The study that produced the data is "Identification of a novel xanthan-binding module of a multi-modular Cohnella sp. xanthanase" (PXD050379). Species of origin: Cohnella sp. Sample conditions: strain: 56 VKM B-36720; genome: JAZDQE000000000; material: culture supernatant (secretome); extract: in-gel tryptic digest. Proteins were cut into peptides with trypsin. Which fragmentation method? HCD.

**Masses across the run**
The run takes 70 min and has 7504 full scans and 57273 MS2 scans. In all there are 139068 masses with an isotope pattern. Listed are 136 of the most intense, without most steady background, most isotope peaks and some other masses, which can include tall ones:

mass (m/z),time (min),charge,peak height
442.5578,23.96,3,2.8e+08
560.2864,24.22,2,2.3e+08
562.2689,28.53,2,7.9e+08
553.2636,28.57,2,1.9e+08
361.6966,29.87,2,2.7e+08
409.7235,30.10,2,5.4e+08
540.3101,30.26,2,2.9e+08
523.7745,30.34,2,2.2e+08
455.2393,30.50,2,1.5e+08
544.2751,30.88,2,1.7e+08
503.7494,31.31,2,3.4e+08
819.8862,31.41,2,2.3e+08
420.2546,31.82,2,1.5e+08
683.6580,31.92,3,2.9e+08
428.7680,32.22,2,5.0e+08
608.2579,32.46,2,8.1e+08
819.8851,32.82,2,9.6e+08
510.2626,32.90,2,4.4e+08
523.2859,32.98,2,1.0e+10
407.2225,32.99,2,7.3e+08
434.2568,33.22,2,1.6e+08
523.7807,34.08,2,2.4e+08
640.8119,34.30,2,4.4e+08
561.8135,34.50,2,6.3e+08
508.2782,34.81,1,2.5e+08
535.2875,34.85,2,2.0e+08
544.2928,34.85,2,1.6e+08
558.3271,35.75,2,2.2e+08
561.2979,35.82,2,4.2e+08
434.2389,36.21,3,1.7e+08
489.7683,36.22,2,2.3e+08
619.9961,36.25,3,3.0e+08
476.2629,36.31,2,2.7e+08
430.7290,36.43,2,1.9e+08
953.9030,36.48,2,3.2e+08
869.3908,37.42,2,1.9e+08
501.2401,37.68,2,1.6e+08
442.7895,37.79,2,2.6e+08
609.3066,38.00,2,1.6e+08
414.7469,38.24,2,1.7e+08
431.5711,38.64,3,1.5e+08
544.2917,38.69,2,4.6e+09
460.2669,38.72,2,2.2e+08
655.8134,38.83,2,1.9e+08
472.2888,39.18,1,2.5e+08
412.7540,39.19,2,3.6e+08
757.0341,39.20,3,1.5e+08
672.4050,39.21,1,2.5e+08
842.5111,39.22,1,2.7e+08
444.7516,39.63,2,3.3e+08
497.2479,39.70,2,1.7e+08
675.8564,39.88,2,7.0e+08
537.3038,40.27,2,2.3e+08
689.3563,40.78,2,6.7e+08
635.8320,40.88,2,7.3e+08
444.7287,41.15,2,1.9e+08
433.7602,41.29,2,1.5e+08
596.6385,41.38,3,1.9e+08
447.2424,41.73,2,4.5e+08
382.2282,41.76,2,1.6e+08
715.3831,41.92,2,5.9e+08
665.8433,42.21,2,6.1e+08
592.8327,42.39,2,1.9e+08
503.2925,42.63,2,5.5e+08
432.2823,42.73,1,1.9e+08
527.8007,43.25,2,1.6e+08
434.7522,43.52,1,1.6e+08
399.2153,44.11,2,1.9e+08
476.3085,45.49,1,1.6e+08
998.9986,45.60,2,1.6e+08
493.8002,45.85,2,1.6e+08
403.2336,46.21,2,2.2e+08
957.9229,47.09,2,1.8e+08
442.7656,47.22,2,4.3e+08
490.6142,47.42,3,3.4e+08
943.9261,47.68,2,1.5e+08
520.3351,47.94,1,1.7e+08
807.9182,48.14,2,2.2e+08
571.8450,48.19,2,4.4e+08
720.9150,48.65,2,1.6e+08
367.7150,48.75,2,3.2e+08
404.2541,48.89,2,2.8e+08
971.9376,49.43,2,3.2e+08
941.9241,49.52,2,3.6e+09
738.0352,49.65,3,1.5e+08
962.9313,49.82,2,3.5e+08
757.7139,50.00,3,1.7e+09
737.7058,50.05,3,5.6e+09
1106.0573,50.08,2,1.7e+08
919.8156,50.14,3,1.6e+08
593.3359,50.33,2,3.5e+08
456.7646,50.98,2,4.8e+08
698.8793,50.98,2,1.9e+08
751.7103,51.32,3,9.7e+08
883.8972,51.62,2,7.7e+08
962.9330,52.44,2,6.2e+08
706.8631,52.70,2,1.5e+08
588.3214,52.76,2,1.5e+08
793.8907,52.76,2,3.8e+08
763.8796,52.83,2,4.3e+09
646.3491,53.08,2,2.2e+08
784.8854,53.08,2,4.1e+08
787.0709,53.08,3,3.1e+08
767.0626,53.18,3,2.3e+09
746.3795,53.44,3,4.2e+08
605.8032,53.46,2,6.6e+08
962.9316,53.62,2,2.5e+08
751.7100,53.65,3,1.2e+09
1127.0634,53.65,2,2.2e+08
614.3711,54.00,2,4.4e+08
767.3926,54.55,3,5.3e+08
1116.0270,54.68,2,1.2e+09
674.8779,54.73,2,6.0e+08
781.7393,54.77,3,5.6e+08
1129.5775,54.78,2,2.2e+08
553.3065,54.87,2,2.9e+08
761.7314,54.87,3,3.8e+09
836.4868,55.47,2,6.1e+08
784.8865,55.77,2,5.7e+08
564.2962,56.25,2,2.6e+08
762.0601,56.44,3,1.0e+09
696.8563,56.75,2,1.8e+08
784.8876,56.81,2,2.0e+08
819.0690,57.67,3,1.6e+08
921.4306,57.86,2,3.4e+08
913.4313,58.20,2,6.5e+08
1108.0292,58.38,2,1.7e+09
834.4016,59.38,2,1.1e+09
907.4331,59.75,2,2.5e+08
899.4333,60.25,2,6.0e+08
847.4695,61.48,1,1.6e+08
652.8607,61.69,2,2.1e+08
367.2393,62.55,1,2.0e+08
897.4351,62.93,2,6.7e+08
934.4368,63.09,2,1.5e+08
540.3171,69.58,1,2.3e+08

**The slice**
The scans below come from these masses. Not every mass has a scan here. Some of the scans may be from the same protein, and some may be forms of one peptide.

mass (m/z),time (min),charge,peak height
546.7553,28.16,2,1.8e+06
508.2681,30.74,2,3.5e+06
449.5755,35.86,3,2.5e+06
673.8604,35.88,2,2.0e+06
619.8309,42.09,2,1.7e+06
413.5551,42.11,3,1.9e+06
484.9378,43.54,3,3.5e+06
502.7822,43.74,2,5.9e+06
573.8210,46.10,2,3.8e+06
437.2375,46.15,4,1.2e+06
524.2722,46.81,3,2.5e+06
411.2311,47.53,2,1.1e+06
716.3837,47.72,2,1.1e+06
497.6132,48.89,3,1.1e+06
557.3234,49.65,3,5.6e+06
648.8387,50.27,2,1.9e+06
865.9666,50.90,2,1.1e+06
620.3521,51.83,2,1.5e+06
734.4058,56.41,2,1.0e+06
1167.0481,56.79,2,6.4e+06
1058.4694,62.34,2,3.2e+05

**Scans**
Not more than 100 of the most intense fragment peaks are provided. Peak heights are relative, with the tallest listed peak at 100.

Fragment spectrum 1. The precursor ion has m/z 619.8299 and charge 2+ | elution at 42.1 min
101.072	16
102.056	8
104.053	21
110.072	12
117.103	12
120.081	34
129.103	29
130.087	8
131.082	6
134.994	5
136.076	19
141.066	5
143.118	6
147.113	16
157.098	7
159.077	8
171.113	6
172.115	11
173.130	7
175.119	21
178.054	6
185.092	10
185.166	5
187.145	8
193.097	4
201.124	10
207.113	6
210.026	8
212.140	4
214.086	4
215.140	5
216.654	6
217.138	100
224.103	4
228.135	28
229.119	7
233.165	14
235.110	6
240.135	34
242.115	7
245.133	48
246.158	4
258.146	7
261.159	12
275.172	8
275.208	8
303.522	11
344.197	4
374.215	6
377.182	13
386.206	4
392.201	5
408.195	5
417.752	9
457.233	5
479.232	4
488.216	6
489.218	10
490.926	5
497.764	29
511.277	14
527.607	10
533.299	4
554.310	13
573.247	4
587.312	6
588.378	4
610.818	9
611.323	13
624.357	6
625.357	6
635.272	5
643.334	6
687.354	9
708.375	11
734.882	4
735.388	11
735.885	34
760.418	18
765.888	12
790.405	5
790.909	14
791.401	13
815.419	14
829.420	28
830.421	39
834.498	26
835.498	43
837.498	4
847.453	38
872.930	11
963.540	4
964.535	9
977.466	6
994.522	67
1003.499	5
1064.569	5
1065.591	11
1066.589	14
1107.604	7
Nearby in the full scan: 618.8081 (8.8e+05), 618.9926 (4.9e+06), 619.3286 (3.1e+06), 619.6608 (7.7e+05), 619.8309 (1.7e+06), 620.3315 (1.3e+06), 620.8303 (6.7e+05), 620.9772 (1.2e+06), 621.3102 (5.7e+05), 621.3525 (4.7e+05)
Likeliest peptide: MLFSGDEALKK (0.99)
Assigned peaks: a_2 217.138, y_9 994.522, b_2 245.133, y_8-NH3 830.421, y_8 847.453, Imm-F 120.081, y_1-H2O 129.103, y_9++ 497.764, Imm-M 104.053, y_7 760.418, y_1 147.113, y_10++ 554.310, precursor-H2O++ isotope 611.323, precursor-H2O++ 610.818, y_2 275.208, Imm-E 102.056, y_1-NH3 130.087, y_10 1107.604, b_3 392.201, y_5 588.378, b_4 479.232

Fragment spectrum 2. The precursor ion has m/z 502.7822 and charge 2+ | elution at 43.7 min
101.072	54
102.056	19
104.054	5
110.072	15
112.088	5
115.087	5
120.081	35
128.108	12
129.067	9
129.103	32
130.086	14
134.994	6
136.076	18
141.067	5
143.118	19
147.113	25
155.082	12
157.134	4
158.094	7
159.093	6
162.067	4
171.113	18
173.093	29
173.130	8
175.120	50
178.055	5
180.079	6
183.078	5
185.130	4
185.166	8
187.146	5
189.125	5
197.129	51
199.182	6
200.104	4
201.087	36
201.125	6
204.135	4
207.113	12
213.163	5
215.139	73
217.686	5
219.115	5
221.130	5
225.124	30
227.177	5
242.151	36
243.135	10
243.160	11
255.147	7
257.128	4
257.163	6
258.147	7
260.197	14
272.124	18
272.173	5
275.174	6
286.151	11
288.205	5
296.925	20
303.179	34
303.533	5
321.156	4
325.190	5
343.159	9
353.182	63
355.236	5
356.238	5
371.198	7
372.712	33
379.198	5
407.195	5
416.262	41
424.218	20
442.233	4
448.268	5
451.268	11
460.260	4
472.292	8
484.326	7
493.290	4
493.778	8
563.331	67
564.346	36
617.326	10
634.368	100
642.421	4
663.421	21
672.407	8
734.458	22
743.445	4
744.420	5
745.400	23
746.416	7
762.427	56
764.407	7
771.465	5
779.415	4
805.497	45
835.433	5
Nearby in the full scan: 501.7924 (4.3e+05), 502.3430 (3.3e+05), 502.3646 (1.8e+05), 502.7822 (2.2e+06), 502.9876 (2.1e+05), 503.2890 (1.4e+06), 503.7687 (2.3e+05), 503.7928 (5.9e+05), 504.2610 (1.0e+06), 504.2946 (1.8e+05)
Likeliest peptide: ELQAFIQR (0.99)
Assigned peaks: y_5 634.368, a_2 215.139, y_4 563.331, b_3-H2O 353.182, y_6 762.427, Imm-Q 101.072, y_1 175.120, y_3 416.262, internal LQ 242.151, Imm-F 120.081, y_2 303.179, b_2-H2O 225.124, y_6-NH3 745.400, b_4-H2O 424.218, a_1 102.056, y_2-NH3 286.151, b_2 243.135, precursor-H2O++ 493.778, y_1-NH3 158.094, b_3 371.198, internal AF 219.115, Imm-R-NH3 112.088, internal LQAF 460.260, b_4 442.233, internal QA 200.104
Likely also present: AEAAVLLYR/2 at m/z 503.29, with b_2 201.087, b_3 272.124, y_3 451.268, y_5 663.421, y_6 734.458, y_7 805.497

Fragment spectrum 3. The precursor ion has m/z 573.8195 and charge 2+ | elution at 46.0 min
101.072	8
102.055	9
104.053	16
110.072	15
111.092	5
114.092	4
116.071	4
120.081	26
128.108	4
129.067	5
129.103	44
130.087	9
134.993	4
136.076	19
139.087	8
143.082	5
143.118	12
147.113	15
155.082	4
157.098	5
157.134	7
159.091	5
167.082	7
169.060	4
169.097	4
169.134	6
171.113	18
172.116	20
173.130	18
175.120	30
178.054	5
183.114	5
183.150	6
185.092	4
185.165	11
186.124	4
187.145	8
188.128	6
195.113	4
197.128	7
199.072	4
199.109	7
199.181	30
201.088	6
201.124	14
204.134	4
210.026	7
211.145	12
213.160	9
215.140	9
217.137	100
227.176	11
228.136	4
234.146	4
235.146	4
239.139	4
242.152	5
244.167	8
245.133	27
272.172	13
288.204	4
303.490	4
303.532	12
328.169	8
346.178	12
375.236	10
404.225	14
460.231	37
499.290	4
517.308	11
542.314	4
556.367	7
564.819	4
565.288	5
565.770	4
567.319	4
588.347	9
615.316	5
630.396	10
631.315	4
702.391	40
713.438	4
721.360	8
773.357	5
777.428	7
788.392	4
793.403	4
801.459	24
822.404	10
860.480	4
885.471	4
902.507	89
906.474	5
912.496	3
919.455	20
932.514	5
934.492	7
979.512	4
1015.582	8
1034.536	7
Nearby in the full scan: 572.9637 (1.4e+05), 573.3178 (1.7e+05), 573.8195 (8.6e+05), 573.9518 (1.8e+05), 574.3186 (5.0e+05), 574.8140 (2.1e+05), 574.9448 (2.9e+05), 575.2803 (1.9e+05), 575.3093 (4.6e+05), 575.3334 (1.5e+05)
Likeliest peptide: MITVNNVSLR (0.99)
Assigned peaks: a_2 217.137, y_8 902.507, y_6 702.391, y_1 175.120, b_2 245.133, y_7 801.459, Imm-M 104.053, b_3 346.178, y_3 375.236, y_5 588.347, y_9 1015.582, b_3-H2O 328.169, y_9-H2O++ 499.290, precursor-H2O++ 564.819, y_8-NH3 885.471, y_2 288.204

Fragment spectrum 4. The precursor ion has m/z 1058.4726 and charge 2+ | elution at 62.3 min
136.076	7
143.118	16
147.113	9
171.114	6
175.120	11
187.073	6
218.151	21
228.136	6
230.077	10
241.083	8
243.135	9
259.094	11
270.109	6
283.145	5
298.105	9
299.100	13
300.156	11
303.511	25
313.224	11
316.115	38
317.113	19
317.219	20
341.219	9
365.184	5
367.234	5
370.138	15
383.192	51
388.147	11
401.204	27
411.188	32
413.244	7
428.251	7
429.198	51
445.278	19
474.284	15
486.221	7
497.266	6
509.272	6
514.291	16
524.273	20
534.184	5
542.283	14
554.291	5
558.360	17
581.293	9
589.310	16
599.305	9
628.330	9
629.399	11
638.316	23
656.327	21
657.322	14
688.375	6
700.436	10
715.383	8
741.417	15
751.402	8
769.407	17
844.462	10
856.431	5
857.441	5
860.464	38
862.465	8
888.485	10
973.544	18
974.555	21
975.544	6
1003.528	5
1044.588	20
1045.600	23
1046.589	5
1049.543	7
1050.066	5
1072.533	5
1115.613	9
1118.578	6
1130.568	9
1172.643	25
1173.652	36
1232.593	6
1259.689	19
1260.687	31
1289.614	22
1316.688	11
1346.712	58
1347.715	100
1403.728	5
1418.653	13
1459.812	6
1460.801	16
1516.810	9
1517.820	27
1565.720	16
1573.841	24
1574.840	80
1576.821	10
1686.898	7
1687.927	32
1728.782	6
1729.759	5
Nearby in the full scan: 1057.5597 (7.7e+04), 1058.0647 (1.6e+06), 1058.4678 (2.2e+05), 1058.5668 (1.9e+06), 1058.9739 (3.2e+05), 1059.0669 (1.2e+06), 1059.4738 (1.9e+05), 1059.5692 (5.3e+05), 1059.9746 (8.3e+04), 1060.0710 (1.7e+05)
Likeliest peptide: DNSAYFEGNDDSLVDWLR (0.90)
Assigned peaks: y_11 1289.614, b_3 317.113, y_13 1565.720, y_4 589.310, b_4-H2O 370.138, y_3 474.284, b_3-H2O 299.100, y_12 1418.653, y_1 175.120, b_4 388.147, b_2 230.077, y_7 888.485, Imm-Y 136.076, y_5 688.375, y_14 1728.782, y_10 1232.593, y_8 1003.528, b_5-NH3 534.184

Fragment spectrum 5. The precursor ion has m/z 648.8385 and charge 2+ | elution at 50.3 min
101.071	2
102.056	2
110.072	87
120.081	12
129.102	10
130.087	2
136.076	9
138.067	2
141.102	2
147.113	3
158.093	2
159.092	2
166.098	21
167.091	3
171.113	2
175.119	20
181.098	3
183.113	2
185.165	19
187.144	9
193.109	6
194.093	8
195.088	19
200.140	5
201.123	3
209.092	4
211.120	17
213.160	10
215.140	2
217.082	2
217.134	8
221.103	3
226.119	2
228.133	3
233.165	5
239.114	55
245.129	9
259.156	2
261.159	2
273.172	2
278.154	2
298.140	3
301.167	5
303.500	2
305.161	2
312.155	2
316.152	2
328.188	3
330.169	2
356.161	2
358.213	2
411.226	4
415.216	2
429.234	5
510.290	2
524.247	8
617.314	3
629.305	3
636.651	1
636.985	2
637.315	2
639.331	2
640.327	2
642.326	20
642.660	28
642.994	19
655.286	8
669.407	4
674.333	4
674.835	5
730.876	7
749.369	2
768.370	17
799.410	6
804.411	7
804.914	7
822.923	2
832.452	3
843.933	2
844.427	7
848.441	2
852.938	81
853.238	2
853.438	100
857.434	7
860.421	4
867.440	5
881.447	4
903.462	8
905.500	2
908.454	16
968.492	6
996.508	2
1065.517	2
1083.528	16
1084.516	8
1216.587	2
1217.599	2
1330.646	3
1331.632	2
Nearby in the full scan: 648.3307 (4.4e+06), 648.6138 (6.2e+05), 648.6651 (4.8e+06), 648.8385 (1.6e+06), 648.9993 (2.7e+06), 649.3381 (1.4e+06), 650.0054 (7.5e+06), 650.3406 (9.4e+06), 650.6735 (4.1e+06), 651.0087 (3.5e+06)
Likeliest peptide: VLDTVIMGYER isolated at M+1 (0.99)
Assigned peaks: y_1 175.119, a_2 185.165, y_6 768.370, y_9 1083.528, b_2 213.160, Imm-Y 136.076, y_4 524.247, y_5 655.286, y_8 968.492, y_7 867.440, b_4 429.234, b_4-H2O 411.226, b_3 328.188, y_1-NH3 158.093, y_9-H2O 1065.517, precursor-H2O++ 639.331, Imm-E 102.056, b_5-H2O 510.290

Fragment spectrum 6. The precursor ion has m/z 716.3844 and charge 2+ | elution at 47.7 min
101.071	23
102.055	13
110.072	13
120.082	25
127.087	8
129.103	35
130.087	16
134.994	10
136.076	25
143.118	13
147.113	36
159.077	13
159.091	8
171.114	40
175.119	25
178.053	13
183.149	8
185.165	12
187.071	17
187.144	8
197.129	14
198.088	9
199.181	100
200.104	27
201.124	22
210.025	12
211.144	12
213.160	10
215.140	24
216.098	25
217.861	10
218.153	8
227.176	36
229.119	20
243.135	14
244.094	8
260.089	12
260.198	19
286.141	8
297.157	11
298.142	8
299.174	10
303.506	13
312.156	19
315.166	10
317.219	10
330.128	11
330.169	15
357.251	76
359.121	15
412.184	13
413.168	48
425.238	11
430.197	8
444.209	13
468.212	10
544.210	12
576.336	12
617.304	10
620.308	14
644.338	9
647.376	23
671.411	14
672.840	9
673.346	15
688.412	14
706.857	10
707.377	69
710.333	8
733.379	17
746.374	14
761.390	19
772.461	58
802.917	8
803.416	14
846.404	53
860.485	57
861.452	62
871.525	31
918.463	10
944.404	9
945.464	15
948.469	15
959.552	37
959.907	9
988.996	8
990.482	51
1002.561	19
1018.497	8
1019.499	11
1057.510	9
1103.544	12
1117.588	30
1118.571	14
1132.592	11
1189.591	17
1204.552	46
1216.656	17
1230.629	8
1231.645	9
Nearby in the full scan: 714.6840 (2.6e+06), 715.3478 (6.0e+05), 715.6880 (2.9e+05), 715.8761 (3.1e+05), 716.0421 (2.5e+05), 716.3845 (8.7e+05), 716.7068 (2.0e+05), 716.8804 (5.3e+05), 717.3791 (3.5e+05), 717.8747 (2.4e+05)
Likeliest peptide: QSVDMVTGSGIPIK (0.99)
Assigned peaks: y_3 357.251, precursor-H2O++ 707.377, y_8 772.461, b_4-NH3 413.168, y_1 147.113, y_1-H2O 129.103, y_9 871.525, y_11 1117.588, b_2 216.098, a_1 101.071, y_10 1002.561, y_2 260.198, y_12 1216.656, y_1-NH3 130.087, y_7 671.411, b_4-H2O 412.184, b_5-NH3 544.210, b_3-H2O 297.157, b_3 315.166, b_10-H2O 944.404, b_11-H2O 1057.510, b_2-H2O 198.088, b_4 430.197, b_3-NH3 298.142

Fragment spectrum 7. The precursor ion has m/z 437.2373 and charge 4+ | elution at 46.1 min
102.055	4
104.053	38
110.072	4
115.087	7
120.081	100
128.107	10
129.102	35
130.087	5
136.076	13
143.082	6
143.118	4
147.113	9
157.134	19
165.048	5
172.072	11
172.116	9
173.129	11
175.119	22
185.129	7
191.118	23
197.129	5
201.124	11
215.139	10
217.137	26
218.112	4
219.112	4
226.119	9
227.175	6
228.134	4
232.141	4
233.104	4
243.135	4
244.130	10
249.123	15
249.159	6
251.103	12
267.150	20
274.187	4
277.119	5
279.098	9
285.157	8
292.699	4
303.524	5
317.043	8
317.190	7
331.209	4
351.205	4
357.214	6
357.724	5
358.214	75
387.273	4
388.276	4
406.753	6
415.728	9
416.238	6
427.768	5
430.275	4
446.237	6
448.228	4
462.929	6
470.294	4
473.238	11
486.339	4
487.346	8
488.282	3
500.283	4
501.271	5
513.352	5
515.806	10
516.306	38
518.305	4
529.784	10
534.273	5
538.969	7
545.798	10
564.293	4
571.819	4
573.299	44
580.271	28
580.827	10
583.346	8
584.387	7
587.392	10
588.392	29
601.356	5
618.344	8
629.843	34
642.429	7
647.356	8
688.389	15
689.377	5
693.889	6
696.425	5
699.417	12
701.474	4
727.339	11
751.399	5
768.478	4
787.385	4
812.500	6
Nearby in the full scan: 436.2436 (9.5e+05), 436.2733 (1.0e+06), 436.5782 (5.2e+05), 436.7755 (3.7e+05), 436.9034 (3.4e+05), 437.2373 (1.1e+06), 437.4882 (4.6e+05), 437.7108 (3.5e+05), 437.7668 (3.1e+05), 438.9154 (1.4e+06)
Likeliest peptide: MLDKISLDDIRPSSR (0.99)
Assigned peaks: y_6++ 358.214, y_10++ 573.299, Imm-M 104.053, y_11++ 629.843, a_2 217.137, y_1 175.119, y_8++ 473.238, y_9++ 529.784, y_7++ 415.728, y_14+++ 538.969, y_12+++ 462.929, internal LDK 357.214, y_12++ 693.889, y_4 446.237, y_13++ 751.399, y_13+++ 501.271, b_10-NH3++ 564.293
Likely also present: NGLTVLVR/2 at m/z 436.27, with b_2 172.072, y_2 274.187, b_3 285.157, y_3 387.273, y_4 486.339, y_5 587.392

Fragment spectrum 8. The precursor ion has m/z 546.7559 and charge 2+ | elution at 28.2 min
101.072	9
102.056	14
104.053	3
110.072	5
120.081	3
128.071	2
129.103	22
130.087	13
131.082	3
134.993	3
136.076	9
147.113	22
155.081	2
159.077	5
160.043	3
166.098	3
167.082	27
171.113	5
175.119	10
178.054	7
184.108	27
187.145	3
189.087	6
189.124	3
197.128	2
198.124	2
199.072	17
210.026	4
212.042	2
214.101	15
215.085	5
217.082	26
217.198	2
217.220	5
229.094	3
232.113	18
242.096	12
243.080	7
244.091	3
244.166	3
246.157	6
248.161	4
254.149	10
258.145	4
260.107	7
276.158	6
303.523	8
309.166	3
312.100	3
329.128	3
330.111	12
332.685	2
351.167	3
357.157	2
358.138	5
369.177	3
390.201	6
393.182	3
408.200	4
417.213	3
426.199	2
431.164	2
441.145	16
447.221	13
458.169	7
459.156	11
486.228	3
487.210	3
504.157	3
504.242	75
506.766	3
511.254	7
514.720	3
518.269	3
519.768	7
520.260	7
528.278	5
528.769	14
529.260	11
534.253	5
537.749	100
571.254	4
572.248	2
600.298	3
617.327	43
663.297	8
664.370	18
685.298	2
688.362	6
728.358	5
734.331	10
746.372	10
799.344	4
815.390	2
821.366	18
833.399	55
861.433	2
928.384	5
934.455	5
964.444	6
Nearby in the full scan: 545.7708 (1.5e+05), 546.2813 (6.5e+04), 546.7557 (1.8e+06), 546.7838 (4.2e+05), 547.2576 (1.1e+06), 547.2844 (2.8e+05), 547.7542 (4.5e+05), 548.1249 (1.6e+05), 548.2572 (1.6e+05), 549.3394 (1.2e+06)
Likeliest peptide: QMSELGGNEK (0.99)
Assigned peaks: precursor-H2O++ 537.749, y_5 504.242, y_8 833.399, y_6 617.327, internal SE 217.082, y_1 147.113, y_1-H2O 129.103, a_2 232.113, internal SE-H2O 199.072, Imm-E 102.056, y_4 447.221, y_1-NH3 130.087, b_2-H2O 242.096, b_3-NH3 330.111, b_4-NH3 459.156, y_7 746.372, a_1 101.072, b_4-H2O 458.169, b_2-NH3 243.080, b_2 260.107, y_2 276.158, y_9 964.444, y_3 390.201, internal SE-CO 189.087, y_7-H2O 728.358, internal GGNE 358.138, internal LG 171.113, b_9-H2O 928.384, y_8-H2O++ 408.200, y_2-H2O 258.145, b_5-H2O 571.254, b_8-H2O 799.344, internal NE 244.091, y_6++ 309.166, y_5-H2O 486.228, internal GGN 229.094, b_3-H2O 329.128, y_5-NH3 487.210, y_6-NH3 600.298, Imm-M 104.053, y_8-H2O 815.390, b_7-H2O 685.298, b_5-NH3 572.248

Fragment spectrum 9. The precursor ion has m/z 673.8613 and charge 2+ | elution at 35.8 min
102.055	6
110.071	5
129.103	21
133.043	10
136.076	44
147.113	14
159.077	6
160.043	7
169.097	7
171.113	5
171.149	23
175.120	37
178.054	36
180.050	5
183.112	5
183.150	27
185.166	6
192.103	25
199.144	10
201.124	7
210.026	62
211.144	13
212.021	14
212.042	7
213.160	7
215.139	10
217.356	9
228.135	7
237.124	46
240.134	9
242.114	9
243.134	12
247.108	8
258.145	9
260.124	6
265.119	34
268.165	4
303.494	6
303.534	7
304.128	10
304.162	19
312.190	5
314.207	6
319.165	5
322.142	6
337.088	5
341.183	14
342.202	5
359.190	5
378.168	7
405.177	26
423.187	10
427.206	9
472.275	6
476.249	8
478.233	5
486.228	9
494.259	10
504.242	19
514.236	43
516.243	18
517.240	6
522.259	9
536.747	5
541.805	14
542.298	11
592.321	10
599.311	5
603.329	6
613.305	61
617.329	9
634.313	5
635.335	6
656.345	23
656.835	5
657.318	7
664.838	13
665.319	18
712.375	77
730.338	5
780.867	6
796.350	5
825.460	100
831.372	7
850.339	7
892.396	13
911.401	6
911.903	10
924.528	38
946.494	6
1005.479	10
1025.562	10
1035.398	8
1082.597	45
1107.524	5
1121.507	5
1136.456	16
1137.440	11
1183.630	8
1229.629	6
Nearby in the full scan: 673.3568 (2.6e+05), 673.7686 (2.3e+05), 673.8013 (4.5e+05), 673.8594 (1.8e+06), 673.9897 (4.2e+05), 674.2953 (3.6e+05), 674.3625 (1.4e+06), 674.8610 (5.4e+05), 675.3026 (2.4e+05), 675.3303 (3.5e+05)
Likeliest peptide: YTGTVIVVSHDR (0.99)
Assigned peaks: y_7 825.460, y_6 712.375, y_5 613.305, a_2 237.124, y_10 1082.597, Imm-Y 136.076, y_4 514.236, y_8 924.528, y_1 175.120, b_2 265.119, b_4-H2O 405.177, internal VV-CO 171.149, b_5-H2O 504.242, y_10++ 541.805, b_4 423.187, internal VV 199.144, y_11++ 592.321, a_5 494.259, y_9 1025.562, b_3-H2O 304.128, internal GTV-H2O 240.134, b_5 522.259, internal GTV 258.145, y_3 427.206, internal TGT-H2O 242.114, b_6-H2O 617.329, b_2-H2O 247.108, y_11 1183.630, internal VI 213.160, internal TV 201.124, b_6 635.335, internal VI-CO 185.166, b_3 322.142, internal TGT 260.124, internal TVI 314.207, internal TG 159.077, Imm-H 110.071, internal TGTV 359.190, internal TV-H2O 183.112

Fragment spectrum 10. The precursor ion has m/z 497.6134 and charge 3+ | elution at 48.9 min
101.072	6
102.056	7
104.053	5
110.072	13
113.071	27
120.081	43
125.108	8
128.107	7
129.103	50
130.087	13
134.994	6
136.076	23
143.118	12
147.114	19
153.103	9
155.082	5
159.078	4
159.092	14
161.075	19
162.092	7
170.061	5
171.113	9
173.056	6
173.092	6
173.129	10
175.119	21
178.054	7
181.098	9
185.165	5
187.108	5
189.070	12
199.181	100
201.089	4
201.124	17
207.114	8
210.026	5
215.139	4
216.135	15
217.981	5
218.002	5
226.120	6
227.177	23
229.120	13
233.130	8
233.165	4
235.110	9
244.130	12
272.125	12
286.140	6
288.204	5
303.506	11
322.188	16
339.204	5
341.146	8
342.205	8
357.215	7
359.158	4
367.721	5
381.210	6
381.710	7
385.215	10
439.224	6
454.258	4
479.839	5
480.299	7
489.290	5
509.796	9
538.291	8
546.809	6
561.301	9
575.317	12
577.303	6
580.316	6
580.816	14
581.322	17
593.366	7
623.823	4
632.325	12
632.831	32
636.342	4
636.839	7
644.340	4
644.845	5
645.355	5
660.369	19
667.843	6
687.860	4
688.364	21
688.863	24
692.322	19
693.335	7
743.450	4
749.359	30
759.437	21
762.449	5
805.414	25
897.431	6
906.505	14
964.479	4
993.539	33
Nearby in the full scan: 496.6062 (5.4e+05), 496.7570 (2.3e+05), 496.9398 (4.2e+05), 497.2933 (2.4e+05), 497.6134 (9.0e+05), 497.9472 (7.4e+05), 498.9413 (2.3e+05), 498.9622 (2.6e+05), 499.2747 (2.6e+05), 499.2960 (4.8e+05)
Likeliest peptide: LLDGVSFVVNKGDK (0.99)
Assigned peaks: a_2 199.181, y_1-H2O 129.103, Imm-F 120.081, y_9 993.539, y_12++ 632.831, b_2 227.177, y_7 759.437, y_6 660.369, y_1 147.114, y_8 906.505, y_1-NH3 130.087, internal DGV 272.125, y_2-H2O 244.130, y_11++ 575.317, y_5 561.301, b_3 342.205, y_10-NH3++ 538.291, internal LDG 286.140, b_4-H2O 381.210, y_10++ 546.809, internal DGVS 359.158, y_12-H2O++ 623.823

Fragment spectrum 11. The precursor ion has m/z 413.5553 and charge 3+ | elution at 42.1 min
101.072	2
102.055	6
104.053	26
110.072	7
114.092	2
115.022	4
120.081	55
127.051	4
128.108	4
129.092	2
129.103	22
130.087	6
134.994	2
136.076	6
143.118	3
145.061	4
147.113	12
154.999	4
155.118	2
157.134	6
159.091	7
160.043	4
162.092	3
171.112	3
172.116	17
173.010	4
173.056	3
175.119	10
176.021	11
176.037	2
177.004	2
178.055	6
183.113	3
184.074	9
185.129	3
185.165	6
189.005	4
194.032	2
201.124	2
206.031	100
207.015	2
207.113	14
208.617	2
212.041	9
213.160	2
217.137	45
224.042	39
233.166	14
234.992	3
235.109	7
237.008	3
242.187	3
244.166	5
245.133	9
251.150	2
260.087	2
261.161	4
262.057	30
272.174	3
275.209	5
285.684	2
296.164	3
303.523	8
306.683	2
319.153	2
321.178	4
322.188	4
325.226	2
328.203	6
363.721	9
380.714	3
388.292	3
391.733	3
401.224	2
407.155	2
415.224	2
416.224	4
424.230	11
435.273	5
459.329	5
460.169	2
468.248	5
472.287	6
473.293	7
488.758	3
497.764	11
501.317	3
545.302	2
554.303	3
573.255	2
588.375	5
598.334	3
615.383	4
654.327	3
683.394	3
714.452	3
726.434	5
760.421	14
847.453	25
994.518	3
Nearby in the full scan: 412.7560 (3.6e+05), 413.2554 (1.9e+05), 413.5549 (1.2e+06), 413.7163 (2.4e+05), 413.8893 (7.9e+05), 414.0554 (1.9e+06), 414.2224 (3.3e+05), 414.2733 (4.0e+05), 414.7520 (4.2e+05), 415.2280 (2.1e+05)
Same neutral mass as scan 1, in a different charge state and at about the same time. Shared peaks include that scan's y_1, y_2, y_5, y_7, y_8, y_9, y_9++ and y_10++.
Likeliest peptide: MLFSGDEALKK (0.99)
Assigned peaks: Imm-F 120.081, a_2 217.137, Imm-M 104.053, y_8 847.453, y_1-H2O 129.103, y_7 760.421, y_1 147.113, y_9++ 497.764, y_8++ 424.230, b_2 245.133, y_1-NH3 130.087, Imm-E 102.055, y_5 588.375, y_4 459.329, y_2 275.209, y_7++ 380.714, y_10++ 554.303, y_3 388.292, y_9 994.518, y_9-H2O++ 488.758, y_5-H2O++ 285.684, y_10-H2O++ 545.302, y_8-H2O++ 415.224, internal SGD 260.087, internal FSGD 407.155

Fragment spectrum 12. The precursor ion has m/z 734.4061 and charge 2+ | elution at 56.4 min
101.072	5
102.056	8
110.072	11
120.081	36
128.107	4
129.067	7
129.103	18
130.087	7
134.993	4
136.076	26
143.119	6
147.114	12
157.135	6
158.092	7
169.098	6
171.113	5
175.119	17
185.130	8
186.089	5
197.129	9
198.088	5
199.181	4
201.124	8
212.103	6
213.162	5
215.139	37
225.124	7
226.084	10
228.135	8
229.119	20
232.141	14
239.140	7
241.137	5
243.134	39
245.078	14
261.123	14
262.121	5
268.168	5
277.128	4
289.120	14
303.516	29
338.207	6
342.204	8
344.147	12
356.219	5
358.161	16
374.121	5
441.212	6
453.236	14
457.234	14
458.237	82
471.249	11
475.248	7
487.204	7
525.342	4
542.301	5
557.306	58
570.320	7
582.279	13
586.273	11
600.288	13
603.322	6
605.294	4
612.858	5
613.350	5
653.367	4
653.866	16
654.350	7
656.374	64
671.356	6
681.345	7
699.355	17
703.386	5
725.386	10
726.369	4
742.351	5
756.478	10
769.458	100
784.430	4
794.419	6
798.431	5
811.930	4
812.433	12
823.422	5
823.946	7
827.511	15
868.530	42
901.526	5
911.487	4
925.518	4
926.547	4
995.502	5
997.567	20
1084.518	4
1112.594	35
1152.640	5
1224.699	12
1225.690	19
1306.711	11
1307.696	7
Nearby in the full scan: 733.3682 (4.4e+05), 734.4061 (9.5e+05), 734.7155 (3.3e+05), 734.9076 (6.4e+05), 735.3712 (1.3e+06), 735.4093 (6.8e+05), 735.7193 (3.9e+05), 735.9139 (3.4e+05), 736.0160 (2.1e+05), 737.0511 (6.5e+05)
Likeliest peptide: no confident match

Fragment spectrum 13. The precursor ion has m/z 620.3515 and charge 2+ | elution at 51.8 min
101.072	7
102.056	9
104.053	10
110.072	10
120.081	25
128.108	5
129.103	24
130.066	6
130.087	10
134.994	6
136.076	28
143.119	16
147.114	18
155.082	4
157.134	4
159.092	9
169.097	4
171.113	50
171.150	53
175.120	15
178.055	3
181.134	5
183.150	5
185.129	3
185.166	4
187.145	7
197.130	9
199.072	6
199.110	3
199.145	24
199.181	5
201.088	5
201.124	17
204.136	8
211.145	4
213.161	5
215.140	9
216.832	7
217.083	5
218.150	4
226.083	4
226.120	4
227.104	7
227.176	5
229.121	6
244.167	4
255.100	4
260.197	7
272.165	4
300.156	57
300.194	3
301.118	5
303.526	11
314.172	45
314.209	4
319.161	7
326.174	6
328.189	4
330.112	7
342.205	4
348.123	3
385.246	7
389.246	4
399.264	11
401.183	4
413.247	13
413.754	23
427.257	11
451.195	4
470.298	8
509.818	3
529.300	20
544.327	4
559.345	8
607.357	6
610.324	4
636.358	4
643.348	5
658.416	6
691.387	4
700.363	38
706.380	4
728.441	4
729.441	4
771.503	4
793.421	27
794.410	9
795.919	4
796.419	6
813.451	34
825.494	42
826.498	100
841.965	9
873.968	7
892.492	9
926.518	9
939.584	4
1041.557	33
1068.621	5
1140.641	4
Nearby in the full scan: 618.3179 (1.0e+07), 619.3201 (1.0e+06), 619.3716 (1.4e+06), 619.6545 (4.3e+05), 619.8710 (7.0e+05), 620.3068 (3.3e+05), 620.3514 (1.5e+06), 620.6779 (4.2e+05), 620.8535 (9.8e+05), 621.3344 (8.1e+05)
Likeliest peptide: ENGPALVGIELK (0.90)
Assigned peaks: y_1-H2O 129.103, y_1 147.114, y_1-NH3 130.087, a_1 102.056, y_5 559.345, y_9++ 470.298, y_2 260.197, y_6 658.416, b_3 301.118, b_5-H2O 451.195, y_9 939.584, y_7 771.503, b_2-H2O 226.083, y_3 389.246

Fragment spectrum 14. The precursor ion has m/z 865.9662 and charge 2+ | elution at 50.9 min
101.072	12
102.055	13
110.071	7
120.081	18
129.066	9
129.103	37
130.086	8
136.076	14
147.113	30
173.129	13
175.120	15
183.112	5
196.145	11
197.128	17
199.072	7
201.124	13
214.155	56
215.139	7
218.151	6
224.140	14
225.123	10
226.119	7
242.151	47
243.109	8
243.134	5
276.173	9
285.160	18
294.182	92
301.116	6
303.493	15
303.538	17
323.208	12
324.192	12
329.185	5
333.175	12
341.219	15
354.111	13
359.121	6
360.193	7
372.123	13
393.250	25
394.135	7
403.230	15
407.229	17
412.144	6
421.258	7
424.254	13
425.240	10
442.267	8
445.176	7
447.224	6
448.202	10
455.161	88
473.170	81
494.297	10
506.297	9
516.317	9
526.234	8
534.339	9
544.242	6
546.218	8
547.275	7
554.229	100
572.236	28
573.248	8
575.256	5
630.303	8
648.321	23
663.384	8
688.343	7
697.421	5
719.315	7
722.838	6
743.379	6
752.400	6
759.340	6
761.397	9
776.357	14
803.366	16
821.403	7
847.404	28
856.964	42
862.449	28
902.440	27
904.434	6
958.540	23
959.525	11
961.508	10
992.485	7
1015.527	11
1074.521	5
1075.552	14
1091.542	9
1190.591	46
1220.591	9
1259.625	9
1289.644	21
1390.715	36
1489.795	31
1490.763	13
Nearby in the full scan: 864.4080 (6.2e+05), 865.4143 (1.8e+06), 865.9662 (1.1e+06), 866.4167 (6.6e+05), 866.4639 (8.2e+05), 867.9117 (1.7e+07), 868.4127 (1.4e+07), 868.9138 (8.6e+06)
Likeliest peptide: QIVTIDNVSLTVDGEK (0.99)
Assigned peaks: a_2 214.155, b_2 242.151, precursor-H2O++ 856.964, y_1-H2O 129.103, y_13 1390.715, y_14 1489.795, y_1 147.113, y_6 648.321, y_12 1289.644, b_3 341.219, b_2-H2O 224.140, Imm-E 102.055, b_4-H2O 424.254, y_3 333.175, b_3-NH3 324.192, b_3-H2O 323.208, a_1 101.072, y_4 448.202, b_4-NH3 425.240, b_2-NH3 225.123, y_7 761.397, b_4 442.267, y_6-H2O 630.303, y_1-NH3 130.086, y_5 547.275, y_7-H2O 743.379

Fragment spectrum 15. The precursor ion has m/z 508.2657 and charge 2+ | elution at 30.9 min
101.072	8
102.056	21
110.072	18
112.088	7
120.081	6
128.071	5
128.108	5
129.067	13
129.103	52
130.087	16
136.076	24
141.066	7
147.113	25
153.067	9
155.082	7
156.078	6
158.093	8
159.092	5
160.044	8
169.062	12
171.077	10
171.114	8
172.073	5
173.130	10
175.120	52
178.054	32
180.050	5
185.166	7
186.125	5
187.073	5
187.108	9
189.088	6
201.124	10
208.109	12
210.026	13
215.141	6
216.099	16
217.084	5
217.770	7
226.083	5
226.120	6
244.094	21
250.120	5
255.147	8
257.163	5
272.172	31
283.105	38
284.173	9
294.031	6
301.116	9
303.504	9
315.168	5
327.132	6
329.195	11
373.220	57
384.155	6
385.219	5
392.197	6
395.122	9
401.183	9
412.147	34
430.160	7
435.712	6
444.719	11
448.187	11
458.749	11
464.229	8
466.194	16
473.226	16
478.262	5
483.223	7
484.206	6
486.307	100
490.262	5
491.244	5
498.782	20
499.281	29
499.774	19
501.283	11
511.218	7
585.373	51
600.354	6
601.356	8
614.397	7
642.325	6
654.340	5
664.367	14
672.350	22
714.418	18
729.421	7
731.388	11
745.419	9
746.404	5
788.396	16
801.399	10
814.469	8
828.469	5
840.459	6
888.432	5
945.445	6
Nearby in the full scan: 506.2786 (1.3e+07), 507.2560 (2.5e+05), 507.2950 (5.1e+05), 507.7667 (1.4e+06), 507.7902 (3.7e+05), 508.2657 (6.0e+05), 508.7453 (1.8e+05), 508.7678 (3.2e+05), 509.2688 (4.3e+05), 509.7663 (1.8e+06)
Likeliest peptide: EGNEVITPR isolated at M+1 (0.99)
Assigned peaks: y_4 486.307, y_3 373.220, y_1 175.120, y_5 585.373, b_3-H2O 283.105, b_4-H2O 412.147, y_2 272.172, a_1 102.056, y_6 714.418, b_2-H2O 169.062, b_3 301.116, y_2-NH3 255.147, y_1-NH3 158.093, Imm-R-NH3 112.088, b_4 430.160, b_5-H2O 511.218, y_7 828.469, b_2 187.073

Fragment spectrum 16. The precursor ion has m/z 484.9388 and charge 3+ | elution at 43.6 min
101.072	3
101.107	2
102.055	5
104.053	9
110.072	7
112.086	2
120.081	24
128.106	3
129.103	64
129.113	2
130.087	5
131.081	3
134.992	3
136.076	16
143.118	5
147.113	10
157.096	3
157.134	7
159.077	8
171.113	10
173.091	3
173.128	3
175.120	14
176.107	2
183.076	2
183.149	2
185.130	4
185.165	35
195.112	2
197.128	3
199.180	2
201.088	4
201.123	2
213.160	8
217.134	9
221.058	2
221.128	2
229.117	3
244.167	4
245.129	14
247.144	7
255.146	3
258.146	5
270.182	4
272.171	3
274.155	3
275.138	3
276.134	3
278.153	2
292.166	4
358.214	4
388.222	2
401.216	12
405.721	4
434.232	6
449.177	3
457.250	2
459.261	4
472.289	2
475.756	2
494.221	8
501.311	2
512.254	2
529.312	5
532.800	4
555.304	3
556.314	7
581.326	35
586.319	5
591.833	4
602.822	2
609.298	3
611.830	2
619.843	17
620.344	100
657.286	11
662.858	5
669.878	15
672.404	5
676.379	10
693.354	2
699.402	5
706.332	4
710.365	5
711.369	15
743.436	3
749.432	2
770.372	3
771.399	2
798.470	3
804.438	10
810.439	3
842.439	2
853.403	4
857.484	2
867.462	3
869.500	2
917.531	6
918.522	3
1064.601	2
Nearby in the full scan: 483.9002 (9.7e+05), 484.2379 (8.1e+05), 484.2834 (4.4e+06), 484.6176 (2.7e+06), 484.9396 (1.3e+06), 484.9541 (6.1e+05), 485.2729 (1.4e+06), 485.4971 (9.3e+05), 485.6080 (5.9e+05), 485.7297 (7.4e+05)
Likeliest peptide: KYPFIQFKPER (0.98)
Assigned peaks: y_9++ 581.326, Imm-F 120.081, Imm-Y 136.076, y_1 175.120, y_3 401.216, y_5 676.379, y_6 804.438, y_7 917.531, y_10++ 662.858, y_4 529.312, Imm-E 102.055, y_7++ 459.261, internal PFI 358.214, y_8++ 532.800, b_2 292.166, Imm-Q 101.072, b_2-H2O 274.155, b_2-NH3 275.138, a_1 101.107, y_8 1064.601, Imm-R 129.113, Imm-R-NH3 112.086, b_3++ 195.112

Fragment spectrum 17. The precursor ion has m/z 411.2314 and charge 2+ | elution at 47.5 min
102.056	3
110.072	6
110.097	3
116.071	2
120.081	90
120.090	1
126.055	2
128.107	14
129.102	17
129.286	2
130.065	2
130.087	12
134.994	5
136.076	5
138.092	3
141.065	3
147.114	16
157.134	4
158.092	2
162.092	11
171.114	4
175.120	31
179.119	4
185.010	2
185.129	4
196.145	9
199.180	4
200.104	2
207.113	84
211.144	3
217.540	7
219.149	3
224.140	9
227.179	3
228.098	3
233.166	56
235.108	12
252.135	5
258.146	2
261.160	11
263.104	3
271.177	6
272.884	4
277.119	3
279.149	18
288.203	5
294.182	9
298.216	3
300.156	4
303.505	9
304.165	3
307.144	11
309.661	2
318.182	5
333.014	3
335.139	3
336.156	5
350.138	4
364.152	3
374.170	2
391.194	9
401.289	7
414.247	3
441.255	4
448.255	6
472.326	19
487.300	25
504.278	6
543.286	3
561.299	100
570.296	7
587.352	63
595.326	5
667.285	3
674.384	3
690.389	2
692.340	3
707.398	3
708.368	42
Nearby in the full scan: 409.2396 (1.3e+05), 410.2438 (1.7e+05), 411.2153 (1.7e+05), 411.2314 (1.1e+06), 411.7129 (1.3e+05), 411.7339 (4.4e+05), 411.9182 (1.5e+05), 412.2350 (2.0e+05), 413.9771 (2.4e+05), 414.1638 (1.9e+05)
Likeliest peptide: LFGLSER (0.90)
Assigned peaks: y_5 561.299, Imm-F 120.081, a_2 233.166, y_6 708.368, y_1 175.120, b_2 261.160, y_3 391.194, y_4 504.278, b_3 318.182, internal GL 171.114, Imm-E 102.056, y_5-H2O 543.286, y_2 304.165, y_1-NH3 158.092, y_3-NH3 374.170, internal GLS 258.146

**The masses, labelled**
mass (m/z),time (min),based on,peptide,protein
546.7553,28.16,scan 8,QMSELGGNEK,ATP-binding cassette domain-containing protein (A0ABT6TBA8)
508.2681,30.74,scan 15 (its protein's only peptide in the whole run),EGNEVITPR isolated at M+1,Phage tail protein (A0ABT6TFP2) (rests on one peptide)
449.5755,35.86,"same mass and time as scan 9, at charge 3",YTGTVIVVSHDR,ATP-binding cassette domain-containing protein (A0ABT6TBA8)
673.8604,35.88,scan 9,YTGTVIVVSHDR,ATP-binding cassette domain-containing protein (A0ABT6TBA8)
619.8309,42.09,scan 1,MLFSGDEALKK,ATP-binding cassette domain-containing protein (A0ABT6TBA8)
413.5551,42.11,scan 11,MLFSGDEALKK,ATP-binding cassette domain-containing protein (A0ABT6TBA8)
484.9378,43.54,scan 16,KYPFIQFKPER,ATP-binding cassette domain-containing protein (A0ABT6TBA8)
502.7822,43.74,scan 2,ELQAFIQR,ATP-binding cassette domain-containing protein (A0ABT6TBA8)
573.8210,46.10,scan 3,MITVNNVSLR,ATP-binding cassette domain-containing protein (A0ABT6TBA8)
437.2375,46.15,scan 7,MLDKISLDDIRPSSR,ATP-binding cassette domain-containing protein (A0ABT6TBA8)
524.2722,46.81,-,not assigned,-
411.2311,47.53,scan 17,LFGLSER,noc
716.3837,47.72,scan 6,QSVDMVTGSGIPIK,noc
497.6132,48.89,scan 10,LLDGVSFVVNKGDK,ATP-binding cassette domain-containing protein (A0ABT6TBA8)
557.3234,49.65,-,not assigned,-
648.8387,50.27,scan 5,VLDTVIMGYER isolated at M+1,ATP-binding cassette domain-containing protein (A0ABT6TBA8)
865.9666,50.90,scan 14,QIVTIDNVSLTVDGEK,ATP-binding cassette domain-containing protein (A0ABT6TBA8)
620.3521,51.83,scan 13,ENGPALVGIELK,ilvA
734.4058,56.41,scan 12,not assigned,-
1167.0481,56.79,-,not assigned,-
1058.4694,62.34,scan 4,DNSAYFEGNDDSLVDWLR,ATP-binding cassette domain-containing protein (A0ABT6TBA8)

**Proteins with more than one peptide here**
- Scans 1, 2, 3, 4, 5, 7, 8, 9, 10, 11, 14 and 16: 11 peptides of ATP-binding cassette domain-containing protein (KB449_04080, A0ABT6TBA8, Cohnella hashimotonis). These scans cover residues 1-10, 81-91, 152-161, 201-212, 264-271, 288-313, 318-347, 390-407 and 425-435 of its 539 residues.
- Scans 6 and 17: 2 peptides of Nucleoid occlusion protein (noc, A0ABT6TRJ1, Cohnella hashimotonis). These scans cover residues 8-14 and 239-252 of its 277 residues.